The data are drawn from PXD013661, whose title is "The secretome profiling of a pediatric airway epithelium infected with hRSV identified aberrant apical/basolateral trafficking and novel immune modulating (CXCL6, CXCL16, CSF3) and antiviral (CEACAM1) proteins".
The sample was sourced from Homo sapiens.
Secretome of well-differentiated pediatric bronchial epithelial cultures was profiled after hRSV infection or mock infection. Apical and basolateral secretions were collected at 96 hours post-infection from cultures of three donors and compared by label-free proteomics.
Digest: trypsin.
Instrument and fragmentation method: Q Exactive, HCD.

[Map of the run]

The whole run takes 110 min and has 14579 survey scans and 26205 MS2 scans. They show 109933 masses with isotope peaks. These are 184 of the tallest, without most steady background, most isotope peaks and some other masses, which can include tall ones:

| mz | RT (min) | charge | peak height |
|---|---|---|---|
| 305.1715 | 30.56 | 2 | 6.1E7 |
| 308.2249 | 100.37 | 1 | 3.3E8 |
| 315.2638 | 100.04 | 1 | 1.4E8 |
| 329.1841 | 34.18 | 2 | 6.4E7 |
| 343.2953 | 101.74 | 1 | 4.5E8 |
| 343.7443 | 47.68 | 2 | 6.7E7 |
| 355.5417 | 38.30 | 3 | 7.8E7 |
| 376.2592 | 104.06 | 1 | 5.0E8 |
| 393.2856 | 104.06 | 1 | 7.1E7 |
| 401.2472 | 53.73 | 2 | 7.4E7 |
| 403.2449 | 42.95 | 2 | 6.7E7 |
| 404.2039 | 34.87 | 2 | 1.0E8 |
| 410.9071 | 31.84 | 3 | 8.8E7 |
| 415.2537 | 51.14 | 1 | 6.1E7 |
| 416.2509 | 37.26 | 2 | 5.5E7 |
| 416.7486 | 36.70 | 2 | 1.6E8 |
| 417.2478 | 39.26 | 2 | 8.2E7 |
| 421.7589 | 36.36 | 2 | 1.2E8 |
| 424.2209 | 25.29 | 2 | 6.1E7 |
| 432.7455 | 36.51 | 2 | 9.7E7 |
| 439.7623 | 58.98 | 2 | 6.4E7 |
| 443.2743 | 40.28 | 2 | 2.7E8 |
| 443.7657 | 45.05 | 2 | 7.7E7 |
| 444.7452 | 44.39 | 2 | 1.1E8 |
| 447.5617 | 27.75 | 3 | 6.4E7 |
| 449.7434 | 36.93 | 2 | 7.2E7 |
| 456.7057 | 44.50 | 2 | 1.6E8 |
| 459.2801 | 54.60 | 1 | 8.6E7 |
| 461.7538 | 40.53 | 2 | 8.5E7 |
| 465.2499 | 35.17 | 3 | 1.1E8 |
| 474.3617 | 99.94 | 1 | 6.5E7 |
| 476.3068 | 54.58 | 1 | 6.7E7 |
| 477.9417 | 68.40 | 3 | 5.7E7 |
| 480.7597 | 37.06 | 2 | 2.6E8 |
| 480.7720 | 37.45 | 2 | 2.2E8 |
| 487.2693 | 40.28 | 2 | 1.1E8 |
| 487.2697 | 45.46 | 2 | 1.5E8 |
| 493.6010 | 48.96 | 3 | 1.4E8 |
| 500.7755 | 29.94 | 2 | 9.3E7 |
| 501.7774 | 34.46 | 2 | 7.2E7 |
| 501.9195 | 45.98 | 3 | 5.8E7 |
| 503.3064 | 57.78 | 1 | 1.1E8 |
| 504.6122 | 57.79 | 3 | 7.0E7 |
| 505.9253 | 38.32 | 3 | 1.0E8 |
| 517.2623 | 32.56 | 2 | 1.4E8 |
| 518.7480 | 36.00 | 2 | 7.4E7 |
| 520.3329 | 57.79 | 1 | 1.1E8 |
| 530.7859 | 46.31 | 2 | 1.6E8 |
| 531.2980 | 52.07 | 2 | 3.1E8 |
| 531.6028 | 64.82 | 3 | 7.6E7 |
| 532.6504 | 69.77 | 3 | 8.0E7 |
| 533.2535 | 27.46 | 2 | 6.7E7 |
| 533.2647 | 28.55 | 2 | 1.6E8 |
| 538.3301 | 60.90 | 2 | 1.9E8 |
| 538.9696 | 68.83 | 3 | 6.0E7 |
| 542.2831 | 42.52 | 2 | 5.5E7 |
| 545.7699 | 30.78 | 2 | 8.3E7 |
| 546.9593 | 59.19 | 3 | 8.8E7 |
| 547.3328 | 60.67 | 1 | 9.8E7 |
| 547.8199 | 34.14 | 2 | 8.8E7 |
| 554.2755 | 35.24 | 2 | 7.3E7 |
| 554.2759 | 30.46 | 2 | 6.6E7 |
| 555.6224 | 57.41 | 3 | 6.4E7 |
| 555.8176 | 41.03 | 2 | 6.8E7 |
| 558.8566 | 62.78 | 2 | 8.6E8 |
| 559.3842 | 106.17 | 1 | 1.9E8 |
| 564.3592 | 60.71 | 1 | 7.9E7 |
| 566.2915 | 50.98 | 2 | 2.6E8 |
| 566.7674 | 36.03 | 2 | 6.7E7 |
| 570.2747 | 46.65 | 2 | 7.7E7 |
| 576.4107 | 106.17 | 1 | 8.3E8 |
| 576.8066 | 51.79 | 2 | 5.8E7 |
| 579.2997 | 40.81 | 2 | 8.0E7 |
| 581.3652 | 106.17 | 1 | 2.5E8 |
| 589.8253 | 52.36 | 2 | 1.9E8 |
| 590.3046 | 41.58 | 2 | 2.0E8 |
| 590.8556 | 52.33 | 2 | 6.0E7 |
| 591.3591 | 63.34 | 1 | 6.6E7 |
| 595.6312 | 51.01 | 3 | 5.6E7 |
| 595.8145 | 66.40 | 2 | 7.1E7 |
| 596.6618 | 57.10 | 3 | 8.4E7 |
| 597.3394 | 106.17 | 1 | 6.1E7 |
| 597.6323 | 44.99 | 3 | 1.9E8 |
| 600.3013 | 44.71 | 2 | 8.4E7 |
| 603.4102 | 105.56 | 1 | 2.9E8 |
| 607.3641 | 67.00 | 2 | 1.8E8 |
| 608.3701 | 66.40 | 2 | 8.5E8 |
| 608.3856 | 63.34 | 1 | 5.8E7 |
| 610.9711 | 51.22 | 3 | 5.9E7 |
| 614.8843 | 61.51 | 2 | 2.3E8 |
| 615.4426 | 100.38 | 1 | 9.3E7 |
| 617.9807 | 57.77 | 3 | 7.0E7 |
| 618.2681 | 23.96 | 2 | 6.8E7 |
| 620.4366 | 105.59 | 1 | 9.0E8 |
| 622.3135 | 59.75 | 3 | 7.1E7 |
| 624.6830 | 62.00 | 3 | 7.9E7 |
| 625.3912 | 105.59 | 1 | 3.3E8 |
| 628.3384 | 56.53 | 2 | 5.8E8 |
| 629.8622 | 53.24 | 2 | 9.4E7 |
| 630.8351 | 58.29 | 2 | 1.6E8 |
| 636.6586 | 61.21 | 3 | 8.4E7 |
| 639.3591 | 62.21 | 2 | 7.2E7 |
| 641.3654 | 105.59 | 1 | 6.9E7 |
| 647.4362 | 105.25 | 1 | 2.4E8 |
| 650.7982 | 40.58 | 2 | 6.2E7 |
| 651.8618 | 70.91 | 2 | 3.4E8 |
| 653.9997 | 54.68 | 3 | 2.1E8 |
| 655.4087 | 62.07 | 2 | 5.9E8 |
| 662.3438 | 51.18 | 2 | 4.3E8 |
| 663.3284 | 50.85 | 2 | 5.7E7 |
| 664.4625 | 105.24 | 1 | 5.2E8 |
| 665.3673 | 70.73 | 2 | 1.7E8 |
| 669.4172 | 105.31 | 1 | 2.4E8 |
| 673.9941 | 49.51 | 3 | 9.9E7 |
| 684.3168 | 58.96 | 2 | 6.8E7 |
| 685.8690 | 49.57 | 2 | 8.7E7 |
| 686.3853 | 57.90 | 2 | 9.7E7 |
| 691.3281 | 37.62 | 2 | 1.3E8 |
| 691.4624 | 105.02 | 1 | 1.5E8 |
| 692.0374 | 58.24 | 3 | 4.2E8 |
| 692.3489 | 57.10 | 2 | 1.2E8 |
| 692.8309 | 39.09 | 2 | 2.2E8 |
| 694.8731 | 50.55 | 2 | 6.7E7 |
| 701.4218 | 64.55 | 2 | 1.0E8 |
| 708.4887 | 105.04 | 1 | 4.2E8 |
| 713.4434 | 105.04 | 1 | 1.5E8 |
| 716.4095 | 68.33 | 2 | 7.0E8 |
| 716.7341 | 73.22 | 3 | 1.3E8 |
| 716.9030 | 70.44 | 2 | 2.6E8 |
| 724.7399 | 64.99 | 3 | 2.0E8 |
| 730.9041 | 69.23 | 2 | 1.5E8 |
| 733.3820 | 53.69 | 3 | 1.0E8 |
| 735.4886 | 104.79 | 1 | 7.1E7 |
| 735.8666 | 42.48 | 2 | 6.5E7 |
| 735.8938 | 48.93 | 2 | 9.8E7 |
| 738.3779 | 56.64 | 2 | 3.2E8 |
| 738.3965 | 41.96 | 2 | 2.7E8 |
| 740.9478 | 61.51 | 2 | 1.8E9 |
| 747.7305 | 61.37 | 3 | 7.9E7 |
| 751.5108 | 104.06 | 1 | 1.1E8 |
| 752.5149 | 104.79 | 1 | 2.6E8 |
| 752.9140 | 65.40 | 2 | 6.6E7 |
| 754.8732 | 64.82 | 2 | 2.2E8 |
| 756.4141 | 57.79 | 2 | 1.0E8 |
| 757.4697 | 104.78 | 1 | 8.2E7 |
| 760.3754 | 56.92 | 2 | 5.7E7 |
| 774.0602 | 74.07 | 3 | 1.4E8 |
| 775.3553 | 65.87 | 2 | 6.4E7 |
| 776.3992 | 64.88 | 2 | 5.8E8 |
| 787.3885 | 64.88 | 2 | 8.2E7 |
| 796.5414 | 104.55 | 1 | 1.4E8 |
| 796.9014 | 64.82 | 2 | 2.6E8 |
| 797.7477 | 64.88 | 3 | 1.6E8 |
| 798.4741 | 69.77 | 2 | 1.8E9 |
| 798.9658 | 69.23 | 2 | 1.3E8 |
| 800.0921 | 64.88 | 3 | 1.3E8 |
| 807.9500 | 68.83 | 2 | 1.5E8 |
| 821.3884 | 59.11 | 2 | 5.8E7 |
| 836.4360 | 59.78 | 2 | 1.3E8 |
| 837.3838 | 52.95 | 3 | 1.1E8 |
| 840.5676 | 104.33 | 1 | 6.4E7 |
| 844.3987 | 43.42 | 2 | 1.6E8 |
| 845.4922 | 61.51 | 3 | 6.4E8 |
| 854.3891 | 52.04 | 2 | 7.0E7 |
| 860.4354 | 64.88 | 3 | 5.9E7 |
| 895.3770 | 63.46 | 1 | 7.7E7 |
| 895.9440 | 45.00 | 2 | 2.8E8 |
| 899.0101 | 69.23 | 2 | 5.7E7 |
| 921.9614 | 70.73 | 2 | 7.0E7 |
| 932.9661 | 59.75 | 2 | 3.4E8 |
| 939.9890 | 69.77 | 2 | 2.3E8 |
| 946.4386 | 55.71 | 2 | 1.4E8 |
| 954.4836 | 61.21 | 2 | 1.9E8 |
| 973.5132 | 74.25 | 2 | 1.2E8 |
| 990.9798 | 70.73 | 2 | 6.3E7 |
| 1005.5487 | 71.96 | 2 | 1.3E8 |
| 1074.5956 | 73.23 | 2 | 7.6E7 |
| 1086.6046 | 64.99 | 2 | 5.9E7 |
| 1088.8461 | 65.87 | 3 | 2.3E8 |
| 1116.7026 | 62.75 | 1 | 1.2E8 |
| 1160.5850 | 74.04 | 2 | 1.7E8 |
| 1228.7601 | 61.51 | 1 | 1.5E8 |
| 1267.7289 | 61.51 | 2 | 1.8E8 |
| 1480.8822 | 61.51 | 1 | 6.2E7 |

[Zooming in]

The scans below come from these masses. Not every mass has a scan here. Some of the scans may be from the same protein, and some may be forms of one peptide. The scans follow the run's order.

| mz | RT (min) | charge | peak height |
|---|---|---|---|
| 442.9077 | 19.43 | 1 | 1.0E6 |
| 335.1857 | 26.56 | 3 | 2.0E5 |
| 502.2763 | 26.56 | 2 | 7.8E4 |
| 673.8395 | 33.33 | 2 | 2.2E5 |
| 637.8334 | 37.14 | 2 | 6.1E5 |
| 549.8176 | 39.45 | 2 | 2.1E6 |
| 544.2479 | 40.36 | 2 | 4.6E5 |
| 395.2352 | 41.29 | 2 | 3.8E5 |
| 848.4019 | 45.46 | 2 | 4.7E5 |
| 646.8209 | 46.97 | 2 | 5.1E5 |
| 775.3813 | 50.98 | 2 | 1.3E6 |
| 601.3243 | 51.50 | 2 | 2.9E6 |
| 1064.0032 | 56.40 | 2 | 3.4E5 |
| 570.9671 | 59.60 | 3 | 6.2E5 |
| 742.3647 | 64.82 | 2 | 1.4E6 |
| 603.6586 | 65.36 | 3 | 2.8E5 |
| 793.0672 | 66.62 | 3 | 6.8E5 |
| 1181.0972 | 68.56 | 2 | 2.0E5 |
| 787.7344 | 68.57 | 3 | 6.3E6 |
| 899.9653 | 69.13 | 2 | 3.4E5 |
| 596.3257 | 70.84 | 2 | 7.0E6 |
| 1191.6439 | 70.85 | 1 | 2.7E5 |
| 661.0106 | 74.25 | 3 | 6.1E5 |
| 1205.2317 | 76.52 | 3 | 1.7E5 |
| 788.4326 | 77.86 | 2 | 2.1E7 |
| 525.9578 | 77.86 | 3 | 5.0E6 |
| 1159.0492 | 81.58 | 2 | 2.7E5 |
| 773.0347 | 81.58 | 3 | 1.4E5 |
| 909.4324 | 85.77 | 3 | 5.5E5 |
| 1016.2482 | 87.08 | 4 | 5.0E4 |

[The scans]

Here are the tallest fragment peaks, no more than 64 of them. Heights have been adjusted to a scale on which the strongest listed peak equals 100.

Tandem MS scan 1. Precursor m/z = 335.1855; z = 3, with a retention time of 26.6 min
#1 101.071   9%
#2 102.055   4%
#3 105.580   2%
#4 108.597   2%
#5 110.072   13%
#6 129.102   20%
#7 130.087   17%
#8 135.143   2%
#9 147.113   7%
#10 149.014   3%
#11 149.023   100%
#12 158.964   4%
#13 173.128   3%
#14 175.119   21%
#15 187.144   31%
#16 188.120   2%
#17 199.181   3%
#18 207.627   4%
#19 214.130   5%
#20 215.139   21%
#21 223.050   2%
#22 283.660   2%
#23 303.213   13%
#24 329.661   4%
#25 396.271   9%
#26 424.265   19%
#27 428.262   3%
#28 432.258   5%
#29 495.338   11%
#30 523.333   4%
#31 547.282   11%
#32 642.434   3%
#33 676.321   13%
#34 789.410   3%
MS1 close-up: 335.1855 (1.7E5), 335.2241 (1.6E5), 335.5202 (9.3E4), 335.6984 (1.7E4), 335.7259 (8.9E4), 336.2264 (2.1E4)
Fragment matches: y1 +R (175.119), y2 +K (303.213), y3 +E (432.258), y4 +D (547.282), y5 +E (676.321), y6 +L (789.410), b2 +TI (215.139), y3-H2O++ (207.627), y5-H2O++ (329.661), a2 (187.144), immonium E (102.055)
Assignment: TILEDEKR
Probability: 99%

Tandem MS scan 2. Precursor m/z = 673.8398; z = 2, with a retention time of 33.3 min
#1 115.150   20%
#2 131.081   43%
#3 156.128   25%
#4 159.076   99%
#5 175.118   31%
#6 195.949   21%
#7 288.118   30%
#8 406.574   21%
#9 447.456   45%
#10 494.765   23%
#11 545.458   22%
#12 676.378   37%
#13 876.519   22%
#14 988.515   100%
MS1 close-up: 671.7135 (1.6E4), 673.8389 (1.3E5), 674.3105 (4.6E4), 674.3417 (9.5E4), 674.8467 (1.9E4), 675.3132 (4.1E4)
Fragment matches: y1 +R (175.118), y6 (676.378), y9 +PQS (988.515), y9++ (494.765), b2 +SA (159.076), b3 +E (288.118), a2 (131.081)
Assignment: SAEAPQSPAVYAR
Probability: 90%

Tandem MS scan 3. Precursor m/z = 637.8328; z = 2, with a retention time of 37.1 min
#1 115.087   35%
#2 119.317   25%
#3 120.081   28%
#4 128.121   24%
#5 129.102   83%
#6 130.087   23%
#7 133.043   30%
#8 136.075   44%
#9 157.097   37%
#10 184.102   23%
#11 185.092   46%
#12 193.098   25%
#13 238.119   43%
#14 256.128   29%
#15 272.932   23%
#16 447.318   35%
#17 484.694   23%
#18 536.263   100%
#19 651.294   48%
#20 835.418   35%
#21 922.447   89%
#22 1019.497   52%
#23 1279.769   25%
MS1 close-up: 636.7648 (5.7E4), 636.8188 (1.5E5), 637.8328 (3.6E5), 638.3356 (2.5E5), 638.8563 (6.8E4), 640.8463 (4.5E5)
Fragment matches: y5 (536.263), y6 +D (651.294), y8 +AL (835.418), y9 +S (922.447), y10 +P (1019.497), y1-H2O (129.102), y1-NH3 (130.087), a2 (115.087), int PS-CO (157.097), int PS (185.092), int PSA-H2O (238.119), int PSA (256.128)
Assignment: AAIPSALDTNSSK
Probability: 90%

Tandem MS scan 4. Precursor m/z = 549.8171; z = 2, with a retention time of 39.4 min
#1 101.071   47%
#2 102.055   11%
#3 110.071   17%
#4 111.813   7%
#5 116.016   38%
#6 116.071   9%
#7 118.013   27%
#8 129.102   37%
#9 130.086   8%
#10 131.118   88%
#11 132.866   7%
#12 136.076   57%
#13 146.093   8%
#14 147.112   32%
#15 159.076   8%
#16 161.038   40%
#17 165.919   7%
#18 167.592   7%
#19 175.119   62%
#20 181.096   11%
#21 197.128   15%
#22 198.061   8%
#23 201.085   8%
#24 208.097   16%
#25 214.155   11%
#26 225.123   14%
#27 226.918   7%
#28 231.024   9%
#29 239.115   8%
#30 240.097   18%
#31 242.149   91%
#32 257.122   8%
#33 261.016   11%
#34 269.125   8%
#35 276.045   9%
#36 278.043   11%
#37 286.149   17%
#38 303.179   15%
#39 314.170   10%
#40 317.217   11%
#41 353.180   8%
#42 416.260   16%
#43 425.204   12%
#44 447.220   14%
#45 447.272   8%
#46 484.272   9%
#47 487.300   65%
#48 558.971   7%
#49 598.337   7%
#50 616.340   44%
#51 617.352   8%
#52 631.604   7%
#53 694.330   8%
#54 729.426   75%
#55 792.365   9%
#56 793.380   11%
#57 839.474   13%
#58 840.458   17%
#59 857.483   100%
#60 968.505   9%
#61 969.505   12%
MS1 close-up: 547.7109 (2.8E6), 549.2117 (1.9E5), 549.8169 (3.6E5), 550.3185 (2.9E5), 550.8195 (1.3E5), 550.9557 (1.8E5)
Fragment matches: y1 +R (175.119), y2 +Q (303.179), y3 +L (416.260), y4 +A (487.300), y5 +E (616.340), y6 +L (729.426), y7 +Q (857.483), b2 +IQ (242.149), y2-NH3 (286.149), y5-H2O (598.337), y7-H2O (839.474), y7-NH3 (840.458), y8-NH3 (968.505), y8-H2O++ (484.272), b2-NH3 (225.123), b3-NH3 (353.180), a2 (214.155), int EA (201.085), int QQ (257.122), int LEA (314.170), immonium Q (101.071), immonium E (102.055)
Assignment: IQQLEALQR
Probability: 99%

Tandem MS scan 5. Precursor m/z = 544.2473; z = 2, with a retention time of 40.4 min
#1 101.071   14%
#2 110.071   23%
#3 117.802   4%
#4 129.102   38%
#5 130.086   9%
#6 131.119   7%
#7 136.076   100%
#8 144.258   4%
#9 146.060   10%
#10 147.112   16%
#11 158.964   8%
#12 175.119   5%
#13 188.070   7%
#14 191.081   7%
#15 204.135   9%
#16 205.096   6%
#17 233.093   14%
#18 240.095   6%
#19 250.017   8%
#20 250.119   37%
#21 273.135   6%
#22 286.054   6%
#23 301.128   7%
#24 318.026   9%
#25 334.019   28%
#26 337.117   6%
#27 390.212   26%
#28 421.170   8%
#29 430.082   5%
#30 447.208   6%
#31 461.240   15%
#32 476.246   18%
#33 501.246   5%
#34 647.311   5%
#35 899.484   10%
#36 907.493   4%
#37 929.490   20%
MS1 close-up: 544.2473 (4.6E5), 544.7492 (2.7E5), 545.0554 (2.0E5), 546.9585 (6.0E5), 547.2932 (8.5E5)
Fragment matches: y1 +K (147.112), y2 +G (204.135), y3 +W (390.212), y5 +EQ (647.311), y1-H2O (129.102), y1-NH3 (130.086), y4-NH3 (501.246), a2 (250.119), int YEQ (421.170), immonium Q (101.071), immonium Y (136.076)
Assignment: NYYEQWGK
Probability: 80%

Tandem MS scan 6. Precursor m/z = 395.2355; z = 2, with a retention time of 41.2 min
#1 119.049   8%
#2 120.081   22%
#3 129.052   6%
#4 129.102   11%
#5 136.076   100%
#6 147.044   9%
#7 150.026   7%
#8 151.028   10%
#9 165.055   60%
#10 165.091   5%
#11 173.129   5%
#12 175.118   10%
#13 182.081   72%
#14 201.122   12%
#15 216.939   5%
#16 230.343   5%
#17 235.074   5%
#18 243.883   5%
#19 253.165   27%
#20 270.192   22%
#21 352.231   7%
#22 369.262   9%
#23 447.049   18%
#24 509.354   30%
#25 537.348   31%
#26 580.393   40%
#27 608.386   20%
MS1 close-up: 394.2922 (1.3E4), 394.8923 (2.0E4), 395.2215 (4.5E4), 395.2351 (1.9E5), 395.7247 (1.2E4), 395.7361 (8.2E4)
Fragment matches: nothing assigned
Assignment: unknown

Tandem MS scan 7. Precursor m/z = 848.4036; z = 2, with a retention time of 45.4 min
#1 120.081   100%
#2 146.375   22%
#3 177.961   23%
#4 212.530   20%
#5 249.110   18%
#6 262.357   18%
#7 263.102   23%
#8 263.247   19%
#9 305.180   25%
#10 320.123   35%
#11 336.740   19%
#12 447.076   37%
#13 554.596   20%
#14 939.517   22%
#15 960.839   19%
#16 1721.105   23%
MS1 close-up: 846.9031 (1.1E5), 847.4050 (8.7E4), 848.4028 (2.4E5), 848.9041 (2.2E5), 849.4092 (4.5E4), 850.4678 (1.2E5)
Fragment matches: nothing assigned
Assignment: unidentified

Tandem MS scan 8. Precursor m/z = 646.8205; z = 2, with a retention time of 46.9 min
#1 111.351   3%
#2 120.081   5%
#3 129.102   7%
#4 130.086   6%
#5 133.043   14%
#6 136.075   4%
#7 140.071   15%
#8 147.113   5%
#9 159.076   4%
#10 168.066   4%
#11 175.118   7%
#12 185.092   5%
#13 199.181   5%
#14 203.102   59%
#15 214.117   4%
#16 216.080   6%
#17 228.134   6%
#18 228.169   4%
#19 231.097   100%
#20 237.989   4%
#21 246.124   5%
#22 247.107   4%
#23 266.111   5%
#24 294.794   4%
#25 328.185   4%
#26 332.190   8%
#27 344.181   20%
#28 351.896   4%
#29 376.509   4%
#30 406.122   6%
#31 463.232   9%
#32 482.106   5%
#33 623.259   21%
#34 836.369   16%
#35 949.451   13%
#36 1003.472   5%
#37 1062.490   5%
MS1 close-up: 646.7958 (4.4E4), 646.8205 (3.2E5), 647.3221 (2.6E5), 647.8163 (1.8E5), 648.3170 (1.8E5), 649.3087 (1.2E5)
Fragment matches: y1 +K (147.113), y3 +NA (332.190), y4 +M (463.232), y5 +C[Carbamidomethyl] (623.259), y7 +NV (836.369), y8 +L (949.451), b2 +TE (231.097), b3 +L (344.181), y1-H2O (129.102), y1-NH3 (130.086), a2 (203.102), int NV (214.117), int LN (228.134), int C[Carbamidomethyl]MN (406.122), immonium C(cam) (133.043)
Assignment: TELLNVC[Carbamidomethyl]MNAK
Probability: 99%

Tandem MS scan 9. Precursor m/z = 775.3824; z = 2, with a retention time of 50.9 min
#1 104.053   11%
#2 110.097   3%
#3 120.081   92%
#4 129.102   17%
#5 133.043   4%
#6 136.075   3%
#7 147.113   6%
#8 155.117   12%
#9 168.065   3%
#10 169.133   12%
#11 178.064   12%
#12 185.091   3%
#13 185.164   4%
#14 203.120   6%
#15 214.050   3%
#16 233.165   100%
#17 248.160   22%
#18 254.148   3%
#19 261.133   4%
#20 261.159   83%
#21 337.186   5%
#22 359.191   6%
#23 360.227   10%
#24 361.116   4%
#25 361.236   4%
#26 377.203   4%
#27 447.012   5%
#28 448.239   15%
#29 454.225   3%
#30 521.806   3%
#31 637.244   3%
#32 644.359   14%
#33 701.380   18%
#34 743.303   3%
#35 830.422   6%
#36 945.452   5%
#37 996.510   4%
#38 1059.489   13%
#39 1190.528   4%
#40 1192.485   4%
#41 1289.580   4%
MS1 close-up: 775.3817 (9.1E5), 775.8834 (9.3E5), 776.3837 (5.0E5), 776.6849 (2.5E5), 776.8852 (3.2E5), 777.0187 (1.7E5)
Fragment matches: y1 +K (147.113), y2 +T (248.160), y3 +E (377.203), y4 +A (448.239), y6 +PV (644.359), y7 +G (701.380), y8 +E (830.422), y9 +D (945.452), y10 +N (1059.489), y11 +M (1190.528), b2 +FL (261.159), b3 +V (360.227), y1-H2O (129.102), y3-H2O (359.191), a2 (233.165), int GPV (254.148), int MND (361.116), immonium M (104.053), immonium F (120.081)
Assignment: FLVMNDEGPVAETK
Probability: 99%

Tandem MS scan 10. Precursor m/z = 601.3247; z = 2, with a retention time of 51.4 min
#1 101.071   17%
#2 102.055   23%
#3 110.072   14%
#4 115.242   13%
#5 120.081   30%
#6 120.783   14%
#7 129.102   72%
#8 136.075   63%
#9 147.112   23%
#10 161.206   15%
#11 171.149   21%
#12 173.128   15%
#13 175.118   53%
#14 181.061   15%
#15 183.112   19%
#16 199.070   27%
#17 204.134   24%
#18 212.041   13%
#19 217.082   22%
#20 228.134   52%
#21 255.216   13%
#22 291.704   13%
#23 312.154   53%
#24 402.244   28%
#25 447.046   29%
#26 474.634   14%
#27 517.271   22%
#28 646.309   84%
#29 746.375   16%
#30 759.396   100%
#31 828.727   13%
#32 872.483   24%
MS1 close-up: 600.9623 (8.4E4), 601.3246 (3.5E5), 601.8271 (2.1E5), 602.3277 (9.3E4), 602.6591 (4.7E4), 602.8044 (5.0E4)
Fragment matches: y1 +R (175.118), y3 +NI (402.244), y4 +D (517.271), y5 +E (646.309), y6 +L (759.396), y7 +L (872.483), b2 +ES (217.082), b2-H2O (199.070), b3-H2O (312.154), a1 (102.055), int NI (228.134)
Assignment: ESLLLEDNIR
Probability: 99%

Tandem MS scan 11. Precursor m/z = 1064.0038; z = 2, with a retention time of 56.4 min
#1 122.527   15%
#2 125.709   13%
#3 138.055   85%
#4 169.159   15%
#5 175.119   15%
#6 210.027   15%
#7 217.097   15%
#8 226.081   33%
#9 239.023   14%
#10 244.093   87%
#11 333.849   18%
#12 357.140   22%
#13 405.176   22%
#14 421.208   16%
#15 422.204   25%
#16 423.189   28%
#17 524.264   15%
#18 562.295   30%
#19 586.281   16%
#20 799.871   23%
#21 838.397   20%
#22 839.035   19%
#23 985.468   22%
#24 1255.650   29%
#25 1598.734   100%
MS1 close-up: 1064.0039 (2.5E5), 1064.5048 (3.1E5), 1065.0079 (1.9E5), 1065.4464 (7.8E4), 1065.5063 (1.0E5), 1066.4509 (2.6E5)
Fragment matches: y1 +R (175.119), y5 (562.295), y7 +FE (838.397), y8 +F (985.468), y15 (1598.734), y15++ (799.871), b2 +EN (244.093), b2-H2O (226.081), int PGSD (357.140), int FEQ (405.176)
Assignment: ENLTAPGSDSAVFFEQGTTR
Probability: 90%

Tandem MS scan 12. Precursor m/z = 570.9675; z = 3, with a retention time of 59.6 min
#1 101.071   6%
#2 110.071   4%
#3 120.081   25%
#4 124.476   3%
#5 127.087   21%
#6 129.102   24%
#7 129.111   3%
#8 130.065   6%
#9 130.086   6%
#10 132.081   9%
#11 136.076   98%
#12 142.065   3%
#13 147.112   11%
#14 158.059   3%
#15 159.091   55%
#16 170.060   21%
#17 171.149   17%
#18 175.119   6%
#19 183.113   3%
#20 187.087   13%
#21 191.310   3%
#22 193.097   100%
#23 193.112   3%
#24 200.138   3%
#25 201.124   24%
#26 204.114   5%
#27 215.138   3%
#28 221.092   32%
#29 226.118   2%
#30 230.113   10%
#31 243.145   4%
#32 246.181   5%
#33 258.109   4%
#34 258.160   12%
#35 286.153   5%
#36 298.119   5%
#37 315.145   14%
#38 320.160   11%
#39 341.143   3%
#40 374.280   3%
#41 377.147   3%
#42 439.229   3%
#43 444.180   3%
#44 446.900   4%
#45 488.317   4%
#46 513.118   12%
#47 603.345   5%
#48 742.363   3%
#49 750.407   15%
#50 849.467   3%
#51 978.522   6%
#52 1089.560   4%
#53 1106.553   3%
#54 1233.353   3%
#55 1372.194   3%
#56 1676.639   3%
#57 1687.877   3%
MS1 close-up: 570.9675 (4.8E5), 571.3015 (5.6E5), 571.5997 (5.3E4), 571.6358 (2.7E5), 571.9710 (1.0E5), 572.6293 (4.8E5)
Fragment matches: y1 +K (147.112), y2 +V (246.181), y3 +K (374.280), y4 +N (488.317), y5 +D (603.345), y6 +F (750.407), y8 +EV (978.522), b2 +GY (221.092), b3 +V (320.160), y1-H2O (129.102), y1-NH3 (130.086), y9-NH3 (1089.560), a2 (193.097), int QE-CO (230.113), int NK (243.145), int QE (258.109), int VW-CO (258.160), int VW (286.153), int WQ (315.145), int FDN (377.147), immonium Q (101.071), immonium F (120.081), immonium Y (136.076), immonium W (159.091)
Assignment: GYVVWQEVFDNKVK
Probability: 99%

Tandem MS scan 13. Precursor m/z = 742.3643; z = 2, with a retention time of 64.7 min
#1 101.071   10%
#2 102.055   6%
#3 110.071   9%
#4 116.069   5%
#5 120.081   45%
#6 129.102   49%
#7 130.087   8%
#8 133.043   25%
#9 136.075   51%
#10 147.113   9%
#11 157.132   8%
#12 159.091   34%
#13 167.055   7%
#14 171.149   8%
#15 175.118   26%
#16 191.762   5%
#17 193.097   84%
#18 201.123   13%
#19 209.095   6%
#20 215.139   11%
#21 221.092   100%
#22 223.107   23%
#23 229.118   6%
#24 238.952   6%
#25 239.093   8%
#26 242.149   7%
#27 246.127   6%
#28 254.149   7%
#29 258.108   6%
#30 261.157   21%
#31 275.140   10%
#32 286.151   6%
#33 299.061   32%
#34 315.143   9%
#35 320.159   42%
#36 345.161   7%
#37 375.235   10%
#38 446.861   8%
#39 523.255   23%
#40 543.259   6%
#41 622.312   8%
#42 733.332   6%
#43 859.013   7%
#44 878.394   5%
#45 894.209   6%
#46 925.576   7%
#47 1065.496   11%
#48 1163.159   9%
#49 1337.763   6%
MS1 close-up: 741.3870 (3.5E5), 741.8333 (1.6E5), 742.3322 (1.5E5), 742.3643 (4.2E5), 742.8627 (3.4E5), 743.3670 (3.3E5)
Relative to scan 12, the neutral mass is about 227.17 Da lighter. The peaks in common include that scan's b2, b3 and y1. Moved by the same mass: that scan's y4 to 261.157 (y2 here).
Fragment matches: y1 +K (147.113), y2 +N (261.157), y4 +FD (523.255), y5 +V (622.312), y8 +WQE (1065.496), b2 +GY (221.092), b3 +V (320.159), y1-H2O (129.102), y1-NH3 (130.087), a2 (193.097), int EV-CO (201.123), int EV (229.118), int QE (258.108), int WQ (315.143), int VWQE (543.259), immonium Q (101.071), immonium E (102.055), immonium F (120.081), immonium Y (136.075), immonium W (159.091)
Assignment: GYVVWQEVFDNK
Probability: 99%

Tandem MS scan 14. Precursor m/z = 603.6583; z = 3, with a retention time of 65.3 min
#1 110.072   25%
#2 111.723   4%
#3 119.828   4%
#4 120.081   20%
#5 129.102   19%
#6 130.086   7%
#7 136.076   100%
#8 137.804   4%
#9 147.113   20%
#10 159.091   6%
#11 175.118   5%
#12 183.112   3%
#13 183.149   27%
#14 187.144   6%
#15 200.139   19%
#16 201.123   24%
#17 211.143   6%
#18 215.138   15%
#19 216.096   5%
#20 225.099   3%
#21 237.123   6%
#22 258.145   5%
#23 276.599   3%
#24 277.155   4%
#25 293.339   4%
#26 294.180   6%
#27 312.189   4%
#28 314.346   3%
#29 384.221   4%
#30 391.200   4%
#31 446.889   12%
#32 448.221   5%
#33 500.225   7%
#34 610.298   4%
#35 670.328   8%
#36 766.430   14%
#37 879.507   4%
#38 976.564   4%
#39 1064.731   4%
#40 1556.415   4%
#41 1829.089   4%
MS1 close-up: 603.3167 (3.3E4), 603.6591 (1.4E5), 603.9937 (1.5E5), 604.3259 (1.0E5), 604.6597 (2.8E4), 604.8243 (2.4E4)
Fragment matches: y1 +K (147.113), y6 (766.430), y7 +I (879.507), y8 +P (976.564), b2 +HS (225.099), b4 +QF (500.225), b6 +IG (670.328), y1-H2O (129.102), y1-NH3 (130.086), y2-H2O (258.145), int PI-CO (183.149), int IT-CO (187.144), int PI (211.143), int IT (215.138), int SQ (216.096), int LY (277.155), int PIT-H2O (294.180), int PIT (312.189), immonium H (110.072), immonium F (120.081), immonium Y (136.076)
Assignment: HSQFIGYPITLYLEK
Probability: 65%
Alternatives: HSQFLGYPITLYLEK, probability 30%
The I/L forms fit the peaks equally well.

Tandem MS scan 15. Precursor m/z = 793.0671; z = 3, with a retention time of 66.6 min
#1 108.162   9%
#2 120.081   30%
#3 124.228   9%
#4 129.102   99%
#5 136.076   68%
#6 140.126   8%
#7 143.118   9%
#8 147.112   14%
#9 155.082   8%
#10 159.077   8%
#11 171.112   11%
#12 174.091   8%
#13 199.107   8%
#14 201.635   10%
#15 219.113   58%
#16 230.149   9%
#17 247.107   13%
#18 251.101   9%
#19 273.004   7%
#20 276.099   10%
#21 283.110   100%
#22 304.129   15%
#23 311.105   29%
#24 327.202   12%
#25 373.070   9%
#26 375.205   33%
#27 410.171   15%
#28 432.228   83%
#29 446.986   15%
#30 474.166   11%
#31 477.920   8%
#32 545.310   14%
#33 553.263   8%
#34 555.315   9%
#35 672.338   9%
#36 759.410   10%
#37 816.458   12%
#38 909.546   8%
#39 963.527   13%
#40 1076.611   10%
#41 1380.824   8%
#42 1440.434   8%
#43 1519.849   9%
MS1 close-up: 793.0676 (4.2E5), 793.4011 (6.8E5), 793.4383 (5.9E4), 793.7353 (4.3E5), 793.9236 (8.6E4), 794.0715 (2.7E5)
Fragment matches: y1 +K (147.112), y3 +PM (375.205), y4 +G (432.228), y5 +I (545.310), y8 +TGL (816.458), y9 +F (963.527), y10 +I (1076.611), y14++ (759.410), b2 +M[Oxidation]Y (311.105), b3 +Y (474.166), y1-H2O (129.102), b2-CH4SO (247.107), b3-CH4SO (410.171), a2 (283.110), int AV-CO (143.118), int GP (155.082), int SA (159.077), int AV (171.112), int PT (199.107), int TK (230.149), int YS (251.101), int PTK (327.202), immonium F (120.081), immonium Y (136.076)
Assignment: M[Oxidation]YYSAVEPTKDIFTGLIGPMK
Probability: 99%

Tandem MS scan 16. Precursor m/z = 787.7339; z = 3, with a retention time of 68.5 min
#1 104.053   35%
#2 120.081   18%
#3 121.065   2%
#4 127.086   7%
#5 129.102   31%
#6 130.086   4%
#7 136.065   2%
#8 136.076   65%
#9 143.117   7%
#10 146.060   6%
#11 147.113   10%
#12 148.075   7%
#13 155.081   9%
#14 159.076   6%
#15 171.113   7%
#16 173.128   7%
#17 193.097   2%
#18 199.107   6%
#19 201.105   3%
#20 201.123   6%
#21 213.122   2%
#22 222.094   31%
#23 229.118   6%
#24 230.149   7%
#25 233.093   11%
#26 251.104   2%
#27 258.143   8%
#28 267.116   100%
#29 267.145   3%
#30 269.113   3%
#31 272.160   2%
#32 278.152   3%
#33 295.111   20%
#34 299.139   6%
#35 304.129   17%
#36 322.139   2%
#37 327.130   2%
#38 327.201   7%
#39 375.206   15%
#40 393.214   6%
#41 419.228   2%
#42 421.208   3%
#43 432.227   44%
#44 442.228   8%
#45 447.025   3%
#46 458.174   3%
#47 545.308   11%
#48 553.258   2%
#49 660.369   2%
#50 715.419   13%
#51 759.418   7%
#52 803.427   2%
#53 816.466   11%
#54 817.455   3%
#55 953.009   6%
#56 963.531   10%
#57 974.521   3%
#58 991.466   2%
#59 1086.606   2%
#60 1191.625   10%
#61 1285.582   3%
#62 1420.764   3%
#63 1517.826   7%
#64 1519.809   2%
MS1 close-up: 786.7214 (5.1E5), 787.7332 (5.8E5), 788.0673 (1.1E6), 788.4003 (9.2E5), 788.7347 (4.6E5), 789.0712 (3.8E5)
Relative to scan 15, this peptide measures about 16.00 Da lighter. Shared peaks include that scan's y1, y3, y4, y5, y8, y9 and y14++. Moved by the same mass: scan 15's b2 to 295.111, b3 to 458.174.
Fragment matches: y1 +K (147.113), y2 +M (278.152), y3 +P (375.206), y4 +G (432.227), y5 +I (545.308), y7 +GL (715.419), y8 +T (816.466), y9 +F (963.531), y11 +DI (1191.625), y12++ +K (660.369), y13 +T (1420.764), y14 +P (1517.826), y14++ (759.418), b2 +MY (295.111), b3 +Y (458.174), b11 (1285.582), y1-H2O (129.102), y1-NH3 (130.086), a2 (267.116), int GP-CO (127.086), int AV-CO (143.117), int GP (155.081), int SA (159.076), int AV (171.113), int PT (199.107), int VE-CO (201.123), int VE (229.118), int TK (230.149), int YS-H2O (233.093), int YS (251.104), int SAV (258.143), int TGL (272.160), int YSA-H2O (304.129), int YSA (322.139), int PTK (327.201), int IFTG (419.228), int YSAV (421.208), int PTKD (442.228), immonium M (104.053), immonium F (120.081), immonium Y (136.076)
Assignment: MYYSAVEPTKDIFTGLIGPMK
Probability: 99%

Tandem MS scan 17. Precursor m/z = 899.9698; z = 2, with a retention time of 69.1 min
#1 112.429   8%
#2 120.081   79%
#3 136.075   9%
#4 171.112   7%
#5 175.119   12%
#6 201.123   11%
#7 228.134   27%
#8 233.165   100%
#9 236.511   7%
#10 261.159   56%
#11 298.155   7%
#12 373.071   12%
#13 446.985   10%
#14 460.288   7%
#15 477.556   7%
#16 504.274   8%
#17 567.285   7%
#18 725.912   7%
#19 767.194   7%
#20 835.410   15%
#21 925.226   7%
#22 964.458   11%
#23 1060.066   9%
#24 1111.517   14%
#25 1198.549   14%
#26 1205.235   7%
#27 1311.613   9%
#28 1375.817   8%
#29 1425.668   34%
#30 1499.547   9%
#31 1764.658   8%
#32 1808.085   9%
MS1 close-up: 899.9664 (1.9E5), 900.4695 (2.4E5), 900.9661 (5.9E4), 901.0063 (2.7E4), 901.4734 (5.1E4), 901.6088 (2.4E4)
Fragment matches: y1 +R (175.119), y4 +ESL (504.274), y7 +TTE (835.410), y8 +E (964.458), y9 +F (1111.517), y10 +S (1198.549), y13 +GGL (1425.668), b2 +LF (261.159), a2 (233.165), int IG (171.112), int LS (201.123), int IGG (228.134), immonium F (120.081)
Assignment: LFIGGLSFETTEESLR
Probability: 99%

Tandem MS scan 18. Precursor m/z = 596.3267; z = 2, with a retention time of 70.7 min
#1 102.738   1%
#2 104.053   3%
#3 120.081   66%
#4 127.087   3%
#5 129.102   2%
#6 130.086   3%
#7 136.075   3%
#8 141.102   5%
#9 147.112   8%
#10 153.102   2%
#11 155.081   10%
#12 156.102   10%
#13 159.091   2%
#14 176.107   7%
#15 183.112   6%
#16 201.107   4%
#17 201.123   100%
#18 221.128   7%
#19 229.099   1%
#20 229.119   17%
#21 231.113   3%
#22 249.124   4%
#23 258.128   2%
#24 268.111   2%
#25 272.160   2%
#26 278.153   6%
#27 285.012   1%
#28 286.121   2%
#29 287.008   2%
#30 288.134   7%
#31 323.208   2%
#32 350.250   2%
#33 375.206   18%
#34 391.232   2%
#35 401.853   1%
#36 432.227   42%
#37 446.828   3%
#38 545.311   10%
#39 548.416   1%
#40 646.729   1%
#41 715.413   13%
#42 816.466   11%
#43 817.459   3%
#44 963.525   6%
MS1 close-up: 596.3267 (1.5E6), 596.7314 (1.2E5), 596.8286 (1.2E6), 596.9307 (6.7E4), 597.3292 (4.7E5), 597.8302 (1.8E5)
Against scan 16, the neutral mass is about 1169.54 Da lighter. Recurring here: that scan's y1, y2, y3, y4, y5, y7, y8 and y9.
Fragment matches: y1 +K (147.112), y2 +M (278.153), y3 +P (375.206), y4 +G (432.227), y5 +I (545.311), y7 +GL (715.413), y8 +T (816.466), y9 +F (963.525), b2 +DI (229.119), y1-H2O (129.102), y1-NH3 (130.086), a2 (201.123), int GP-CO (127.087), int GP (155.081), int PM-CO (201.107), int FT-CO (221.128), int PM (229.099), int FT-H2O (231.113), int FT (249.124), int TGL (272.160), int GPM (286.121), immonium M (104.053), immonium F (120.081)
Assignment: DIFTGLIGPMK
Probability: 99%

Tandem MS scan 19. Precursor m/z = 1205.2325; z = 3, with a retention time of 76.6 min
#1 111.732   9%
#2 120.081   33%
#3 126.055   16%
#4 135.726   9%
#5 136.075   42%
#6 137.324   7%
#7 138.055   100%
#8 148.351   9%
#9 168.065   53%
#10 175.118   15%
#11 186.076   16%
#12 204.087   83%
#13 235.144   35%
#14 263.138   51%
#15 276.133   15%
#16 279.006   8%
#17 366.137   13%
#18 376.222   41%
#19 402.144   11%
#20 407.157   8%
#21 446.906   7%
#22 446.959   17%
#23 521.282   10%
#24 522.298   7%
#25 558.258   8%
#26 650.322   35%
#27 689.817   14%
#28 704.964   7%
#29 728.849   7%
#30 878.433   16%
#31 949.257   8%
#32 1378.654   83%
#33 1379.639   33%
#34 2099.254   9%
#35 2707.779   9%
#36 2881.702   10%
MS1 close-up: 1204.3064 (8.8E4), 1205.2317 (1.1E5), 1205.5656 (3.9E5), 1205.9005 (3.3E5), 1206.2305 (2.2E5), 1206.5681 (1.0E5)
Fragment matches: y1 +R (175.118), y4 +AFQ (521.282), y5 +E (650.322), y7 +LD (878.433), y12++ (689.817), b2 +YV (263.138), b3 +L (376.222), a2 (235.144), int FQ (276.133), int PGC[Carbamidomethyl]S (402.144), int QYD (407.157), immonium F (120.081), immonium Y (136.075)
Assignment: YVLYPNNFQFQYDVSSAAQPGC[Carbamidomethyl]SVLDEAFQR
Probability: 60%

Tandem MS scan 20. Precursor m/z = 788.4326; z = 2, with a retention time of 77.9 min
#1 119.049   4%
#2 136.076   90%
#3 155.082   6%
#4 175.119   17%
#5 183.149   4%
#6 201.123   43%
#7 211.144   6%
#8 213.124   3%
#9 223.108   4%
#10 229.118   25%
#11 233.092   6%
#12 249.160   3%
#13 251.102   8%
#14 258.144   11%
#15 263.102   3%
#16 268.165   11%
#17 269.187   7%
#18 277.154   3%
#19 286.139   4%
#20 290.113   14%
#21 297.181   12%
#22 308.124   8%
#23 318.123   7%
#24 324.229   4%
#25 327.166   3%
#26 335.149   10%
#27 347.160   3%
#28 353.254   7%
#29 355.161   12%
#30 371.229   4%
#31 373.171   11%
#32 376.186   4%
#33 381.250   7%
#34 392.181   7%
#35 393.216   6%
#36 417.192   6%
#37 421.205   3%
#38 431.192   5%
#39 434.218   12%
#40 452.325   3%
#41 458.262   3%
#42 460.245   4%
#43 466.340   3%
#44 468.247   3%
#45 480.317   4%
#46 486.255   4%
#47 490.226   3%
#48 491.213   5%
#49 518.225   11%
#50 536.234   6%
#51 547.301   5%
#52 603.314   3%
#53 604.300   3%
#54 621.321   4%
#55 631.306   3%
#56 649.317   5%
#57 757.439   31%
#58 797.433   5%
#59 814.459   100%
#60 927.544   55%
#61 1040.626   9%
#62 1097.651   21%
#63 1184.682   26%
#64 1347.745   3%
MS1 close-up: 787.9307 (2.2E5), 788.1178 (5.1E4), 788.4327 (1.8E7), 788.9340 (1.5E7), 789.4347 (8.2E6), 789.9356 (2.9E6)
Fragment matches: y1 +R (175.119), y2 +C[Carbamidomethyl] (335.149), y3 +V (434.218), y4 +I (547.301), y6 +PL (757.439), y7 +G (814.459), y8 +I (927.544), y9 +L (1040.626), y10 +G (1097.651), y11 +S (1184.682), y12 +Y (1347.745), b2 +DL (229.118), b3 +Y (392.181), b5 +SG (536.234), b6 +L (649.317), y2-NH3 (318.123), y3-NH3 (417.192), y7-NH3 (797.433), b5-H2O (518.225), b6-H2O (631.306), a2 (201.123), a6 (621.321), int GP (155.082), int PL-CO (183.149), int PL (211.144), int YS-CO (223.108), int YS-H2O (233.092), int LY-CO (249.160), int YS (251.102), int SGL (258.144), int IGP (268.165), int LY (277.154), int YSG-H2O (290.113), int YSG (308.124), int PLI (324.229), int SGLI (371.229), int LIGP (381.250), int LYSG (421.205), immonium Y (136.076)
Assignment: DLYSGLIGPLIVC[Carbamidomethyl]R
Probability: 99%

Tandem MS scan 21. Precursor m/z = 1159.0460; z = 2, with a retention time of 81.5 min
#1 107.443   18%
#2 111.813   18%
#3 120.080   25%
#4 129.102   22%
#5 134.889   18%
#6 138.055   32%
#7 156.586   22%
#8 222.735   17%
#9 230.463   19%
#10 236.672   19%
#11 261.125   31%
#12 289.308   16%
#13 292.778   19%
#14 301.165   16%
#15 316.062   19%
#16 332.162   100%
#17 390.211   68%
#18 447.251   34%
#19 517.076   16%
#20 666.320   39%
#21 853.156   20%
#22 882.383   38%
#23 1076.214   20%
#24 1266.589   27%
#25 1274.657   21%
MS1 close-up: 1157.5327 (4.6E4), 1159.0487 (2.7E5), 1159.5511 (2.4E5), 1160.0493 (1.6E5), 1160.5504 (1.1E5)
Fragment matches: y3 +GWK (390.211), y5 +FE (666.320), y7 +TD (882.383), y11 (1266.589), b3 +ALM[Oxidation] (332.162), y1-H2O (129.102), int LM[Oxidation] (261.125), immonium F (120.080)
Assignment: ALM[Oxidation]LC[Carbamidomethyl]EGLFVADVTDFEGWK
Probability: 90%

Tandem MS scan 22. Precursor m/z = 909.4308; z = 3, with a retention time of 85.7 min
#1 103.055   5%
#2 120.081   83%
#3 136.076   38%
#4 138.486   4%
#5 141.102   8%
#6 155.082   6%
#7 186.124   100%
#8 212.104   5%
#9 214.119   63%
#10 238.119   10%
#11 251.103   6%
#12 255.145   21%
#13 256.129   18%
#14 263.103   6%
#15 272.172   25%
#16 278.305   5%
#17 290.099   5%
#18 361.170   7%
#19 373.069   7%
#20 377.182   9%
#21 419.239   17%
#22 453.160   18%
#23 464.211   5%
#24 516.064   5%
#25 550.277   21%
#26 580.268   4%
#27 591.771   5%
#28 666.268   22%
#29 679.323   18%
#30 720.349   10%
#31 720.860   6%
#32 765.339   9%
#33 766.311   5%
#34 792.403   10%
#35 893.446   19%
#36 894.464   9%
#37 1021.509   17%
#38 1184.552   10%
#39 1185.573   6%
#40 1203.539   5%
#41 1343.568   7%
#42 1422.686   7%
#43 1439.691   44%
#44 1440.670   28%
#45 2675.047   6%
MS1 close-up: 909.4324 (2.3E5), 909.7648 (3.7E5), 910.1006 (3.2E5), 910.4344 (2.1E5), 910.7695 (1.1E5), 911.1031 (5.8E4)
Fragment matches: y2 +PR (272.172), y3 +F (419.239), y4 +M (550.277), y5 +E (679.323), y6 +L (792.403), y7 +T (893.446), y8 +Q (1021.509), y12 (1439.691), y12++ (720.349), b2 +[Carbamidomethyl]-GV (214.119), b3 +Y (377.182), b4 +S (464.211), b6 +SD (666.268), b7 +V (765.339), y2-NH3 (255.145), y12-NH3 (1422.686), a2 (186.124), int PG (155.082), int PGT-H2O (238.119), int YS (251.103), int PGT (256.129), int FD (263.103), int SSD (290.099), int YSSD (453.160), immonium F (120.081), immonium Y (136.076)
Assignment: [Carbamidomethyl]-GVYSSDVFDIFPGTYQTLEMFPR
Probability: 75%

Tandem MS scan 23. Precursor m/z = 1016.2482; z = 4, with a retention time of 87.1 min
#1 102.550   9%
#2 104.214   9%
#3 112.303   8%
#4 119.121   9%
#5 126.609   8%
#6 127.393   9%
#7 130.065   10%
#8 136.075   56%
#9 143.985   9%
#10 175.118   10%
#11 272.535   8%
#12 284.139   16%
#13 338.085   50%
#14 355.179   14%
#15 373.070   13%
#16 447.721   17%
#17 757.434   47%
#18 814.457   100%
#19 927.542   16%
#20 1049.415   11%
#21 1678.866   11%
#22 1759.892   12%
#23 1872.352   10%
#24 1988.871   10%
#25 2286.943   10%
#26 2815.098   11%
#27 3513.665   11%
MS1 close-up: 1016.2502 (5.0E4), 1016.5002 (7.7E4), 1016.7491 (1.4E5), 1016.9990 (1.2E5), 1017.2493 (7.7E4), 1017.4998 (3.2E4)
Compared with scan 20, the neutral mass is about 2486.11 Da heavier. Shared peaks include scan 20's y1, y6, y7 and y8.
Fragment matches: y1 +R (175.118), y6 (757.434), y7 +G (814.457), y8 +I (927.542), b11 (1049.415), int PW (284.139), immonium Y (136.075)
Assignment: SGAGTEDSAC[Carbamidomethyl]IPWAYYSTVDQVKDLYSGLIGPLIVC[Carbamidomethyl]R
Probability: 60%

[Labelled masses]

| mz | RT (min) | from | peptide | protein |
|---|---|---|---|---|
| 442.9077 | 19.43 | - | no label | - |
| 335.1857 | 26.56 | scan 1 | TILEDEKR | LDLR |
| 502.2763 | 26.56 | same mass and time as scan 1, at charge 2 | TILEDEKR | LDLR |
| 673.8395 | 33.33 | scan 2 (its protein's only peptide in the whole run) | SAEAPQSPAVYAR | SEMA3F (rests on one peptide) |
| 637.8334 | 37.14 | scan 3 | AAIPSALDTNSSK | LGALS3BP |
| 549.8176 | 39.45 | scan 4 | IQQLEALQR | ALDH3A1 |
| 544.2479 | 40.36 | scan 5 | NYYEQWGK (uncertain) | HNRNPA2B1, if the peptide is right |
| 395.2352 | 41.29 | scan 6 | no label | - |
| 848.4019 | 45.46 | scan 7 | no label | - |
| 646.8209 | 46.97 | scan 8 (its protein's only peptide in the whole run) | TELLNVC[Carbamidomethyl]MNAK | FOLR1 (rests on one peptide) |
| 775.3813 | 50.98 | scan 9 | FLVMNDEGPVAETK | UPK3BL1 |
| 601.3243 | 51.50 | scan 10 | ESLLLEDNIR | CP |
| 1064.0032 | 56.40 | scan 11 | ENLTAPGSDSAVFFEQGTTR | CP |
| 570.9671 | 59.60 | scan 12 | GYVVWQEVFDNKVK | HEXA |
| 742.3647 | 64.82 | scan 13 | GYVVWQEVFDNK | HEXA |
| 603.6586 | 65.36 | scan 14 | HSQFIGYPITLYLEK (I or L uncertain) | HSP90AB1 (or a close relative) |
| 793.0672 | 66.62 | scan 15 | M[Oxidation]YYSAVEPTKDIFTGLIGPMK | CP |
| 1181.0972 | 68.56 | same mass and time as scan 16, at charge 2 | MYYSAVEPTKDIFTGLIGPMK | CP |
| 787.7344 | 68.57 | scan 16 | MYYSAVEPTKDIFTGLIGPMK | CP |
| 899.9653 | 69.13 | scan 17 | LFIGGLSFETTEESLR | HNRNPA2B1 |
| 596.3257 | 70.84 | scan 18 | DIFTGLIGPMK | CP |
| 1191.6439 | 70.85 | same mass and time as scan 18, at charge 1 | DIFTGLIGPMK | CP |
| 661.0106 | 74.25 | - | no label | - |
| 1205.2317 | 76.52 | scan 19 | YVLYPNNFQFQYDVSSAAQPGC[Carbamidomethyl]SVLDEAFQR (uncertain) | HEXA, if the peptide is right |
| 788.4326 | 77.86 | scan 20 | DLYSGLIGPLIVC[Carbamidomethyl]R | CP |
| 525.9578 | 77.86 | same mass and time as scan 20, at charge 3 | DLYSGLIGPLIVC[Carbamidomethyl]R | CP |
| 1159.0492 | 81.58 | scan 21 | ALM[Oxidation]LC[Carbamidomethyl]EGLFVADVTDFEGWK | LGALS3BP |
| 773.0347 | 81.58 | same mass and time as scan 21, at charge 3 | ALM[Oxidation]LC[Carbamidomethyl]EGLFVADVTDFEGWK | LGALS3BP |
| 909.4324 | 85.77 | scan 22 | [Carbamidomethyl]-GVYSSDVFDIFPGTYQTLEMFPR (uncertain) | CP, if the peptide is right |
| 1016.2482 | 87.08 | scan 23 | SGAGTEDSAC[Carbamidomethyl]IPWAYYSTVDQVKDLYSGLIGPLIVC[Carbamidomethyl]R (uncertain) | CP, if the peptide is right |

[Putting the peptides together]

- Scans 3 and 21: 2 peptides of Galectin-3-binding protein (LGALS3BP, Q08380). These scans cover residues 522-554 of its 585 residues.
- Scans 10, 11, 15, 16, 18 and 20: 5 peptides of Ceruloplasmin (CP, P00450). These scans cover residues 396-415, 538-558, 589-598 and 888-901 of its 1065 residues. Scans 22 and 23 may belong here too.
- Scans 12 and 13: 2 peptides of Beta-hexosaminidase subunit alpha (HEXA, P06865). These scans cover residues 369-382 of its 529 residues. Scan 19 may belong here too.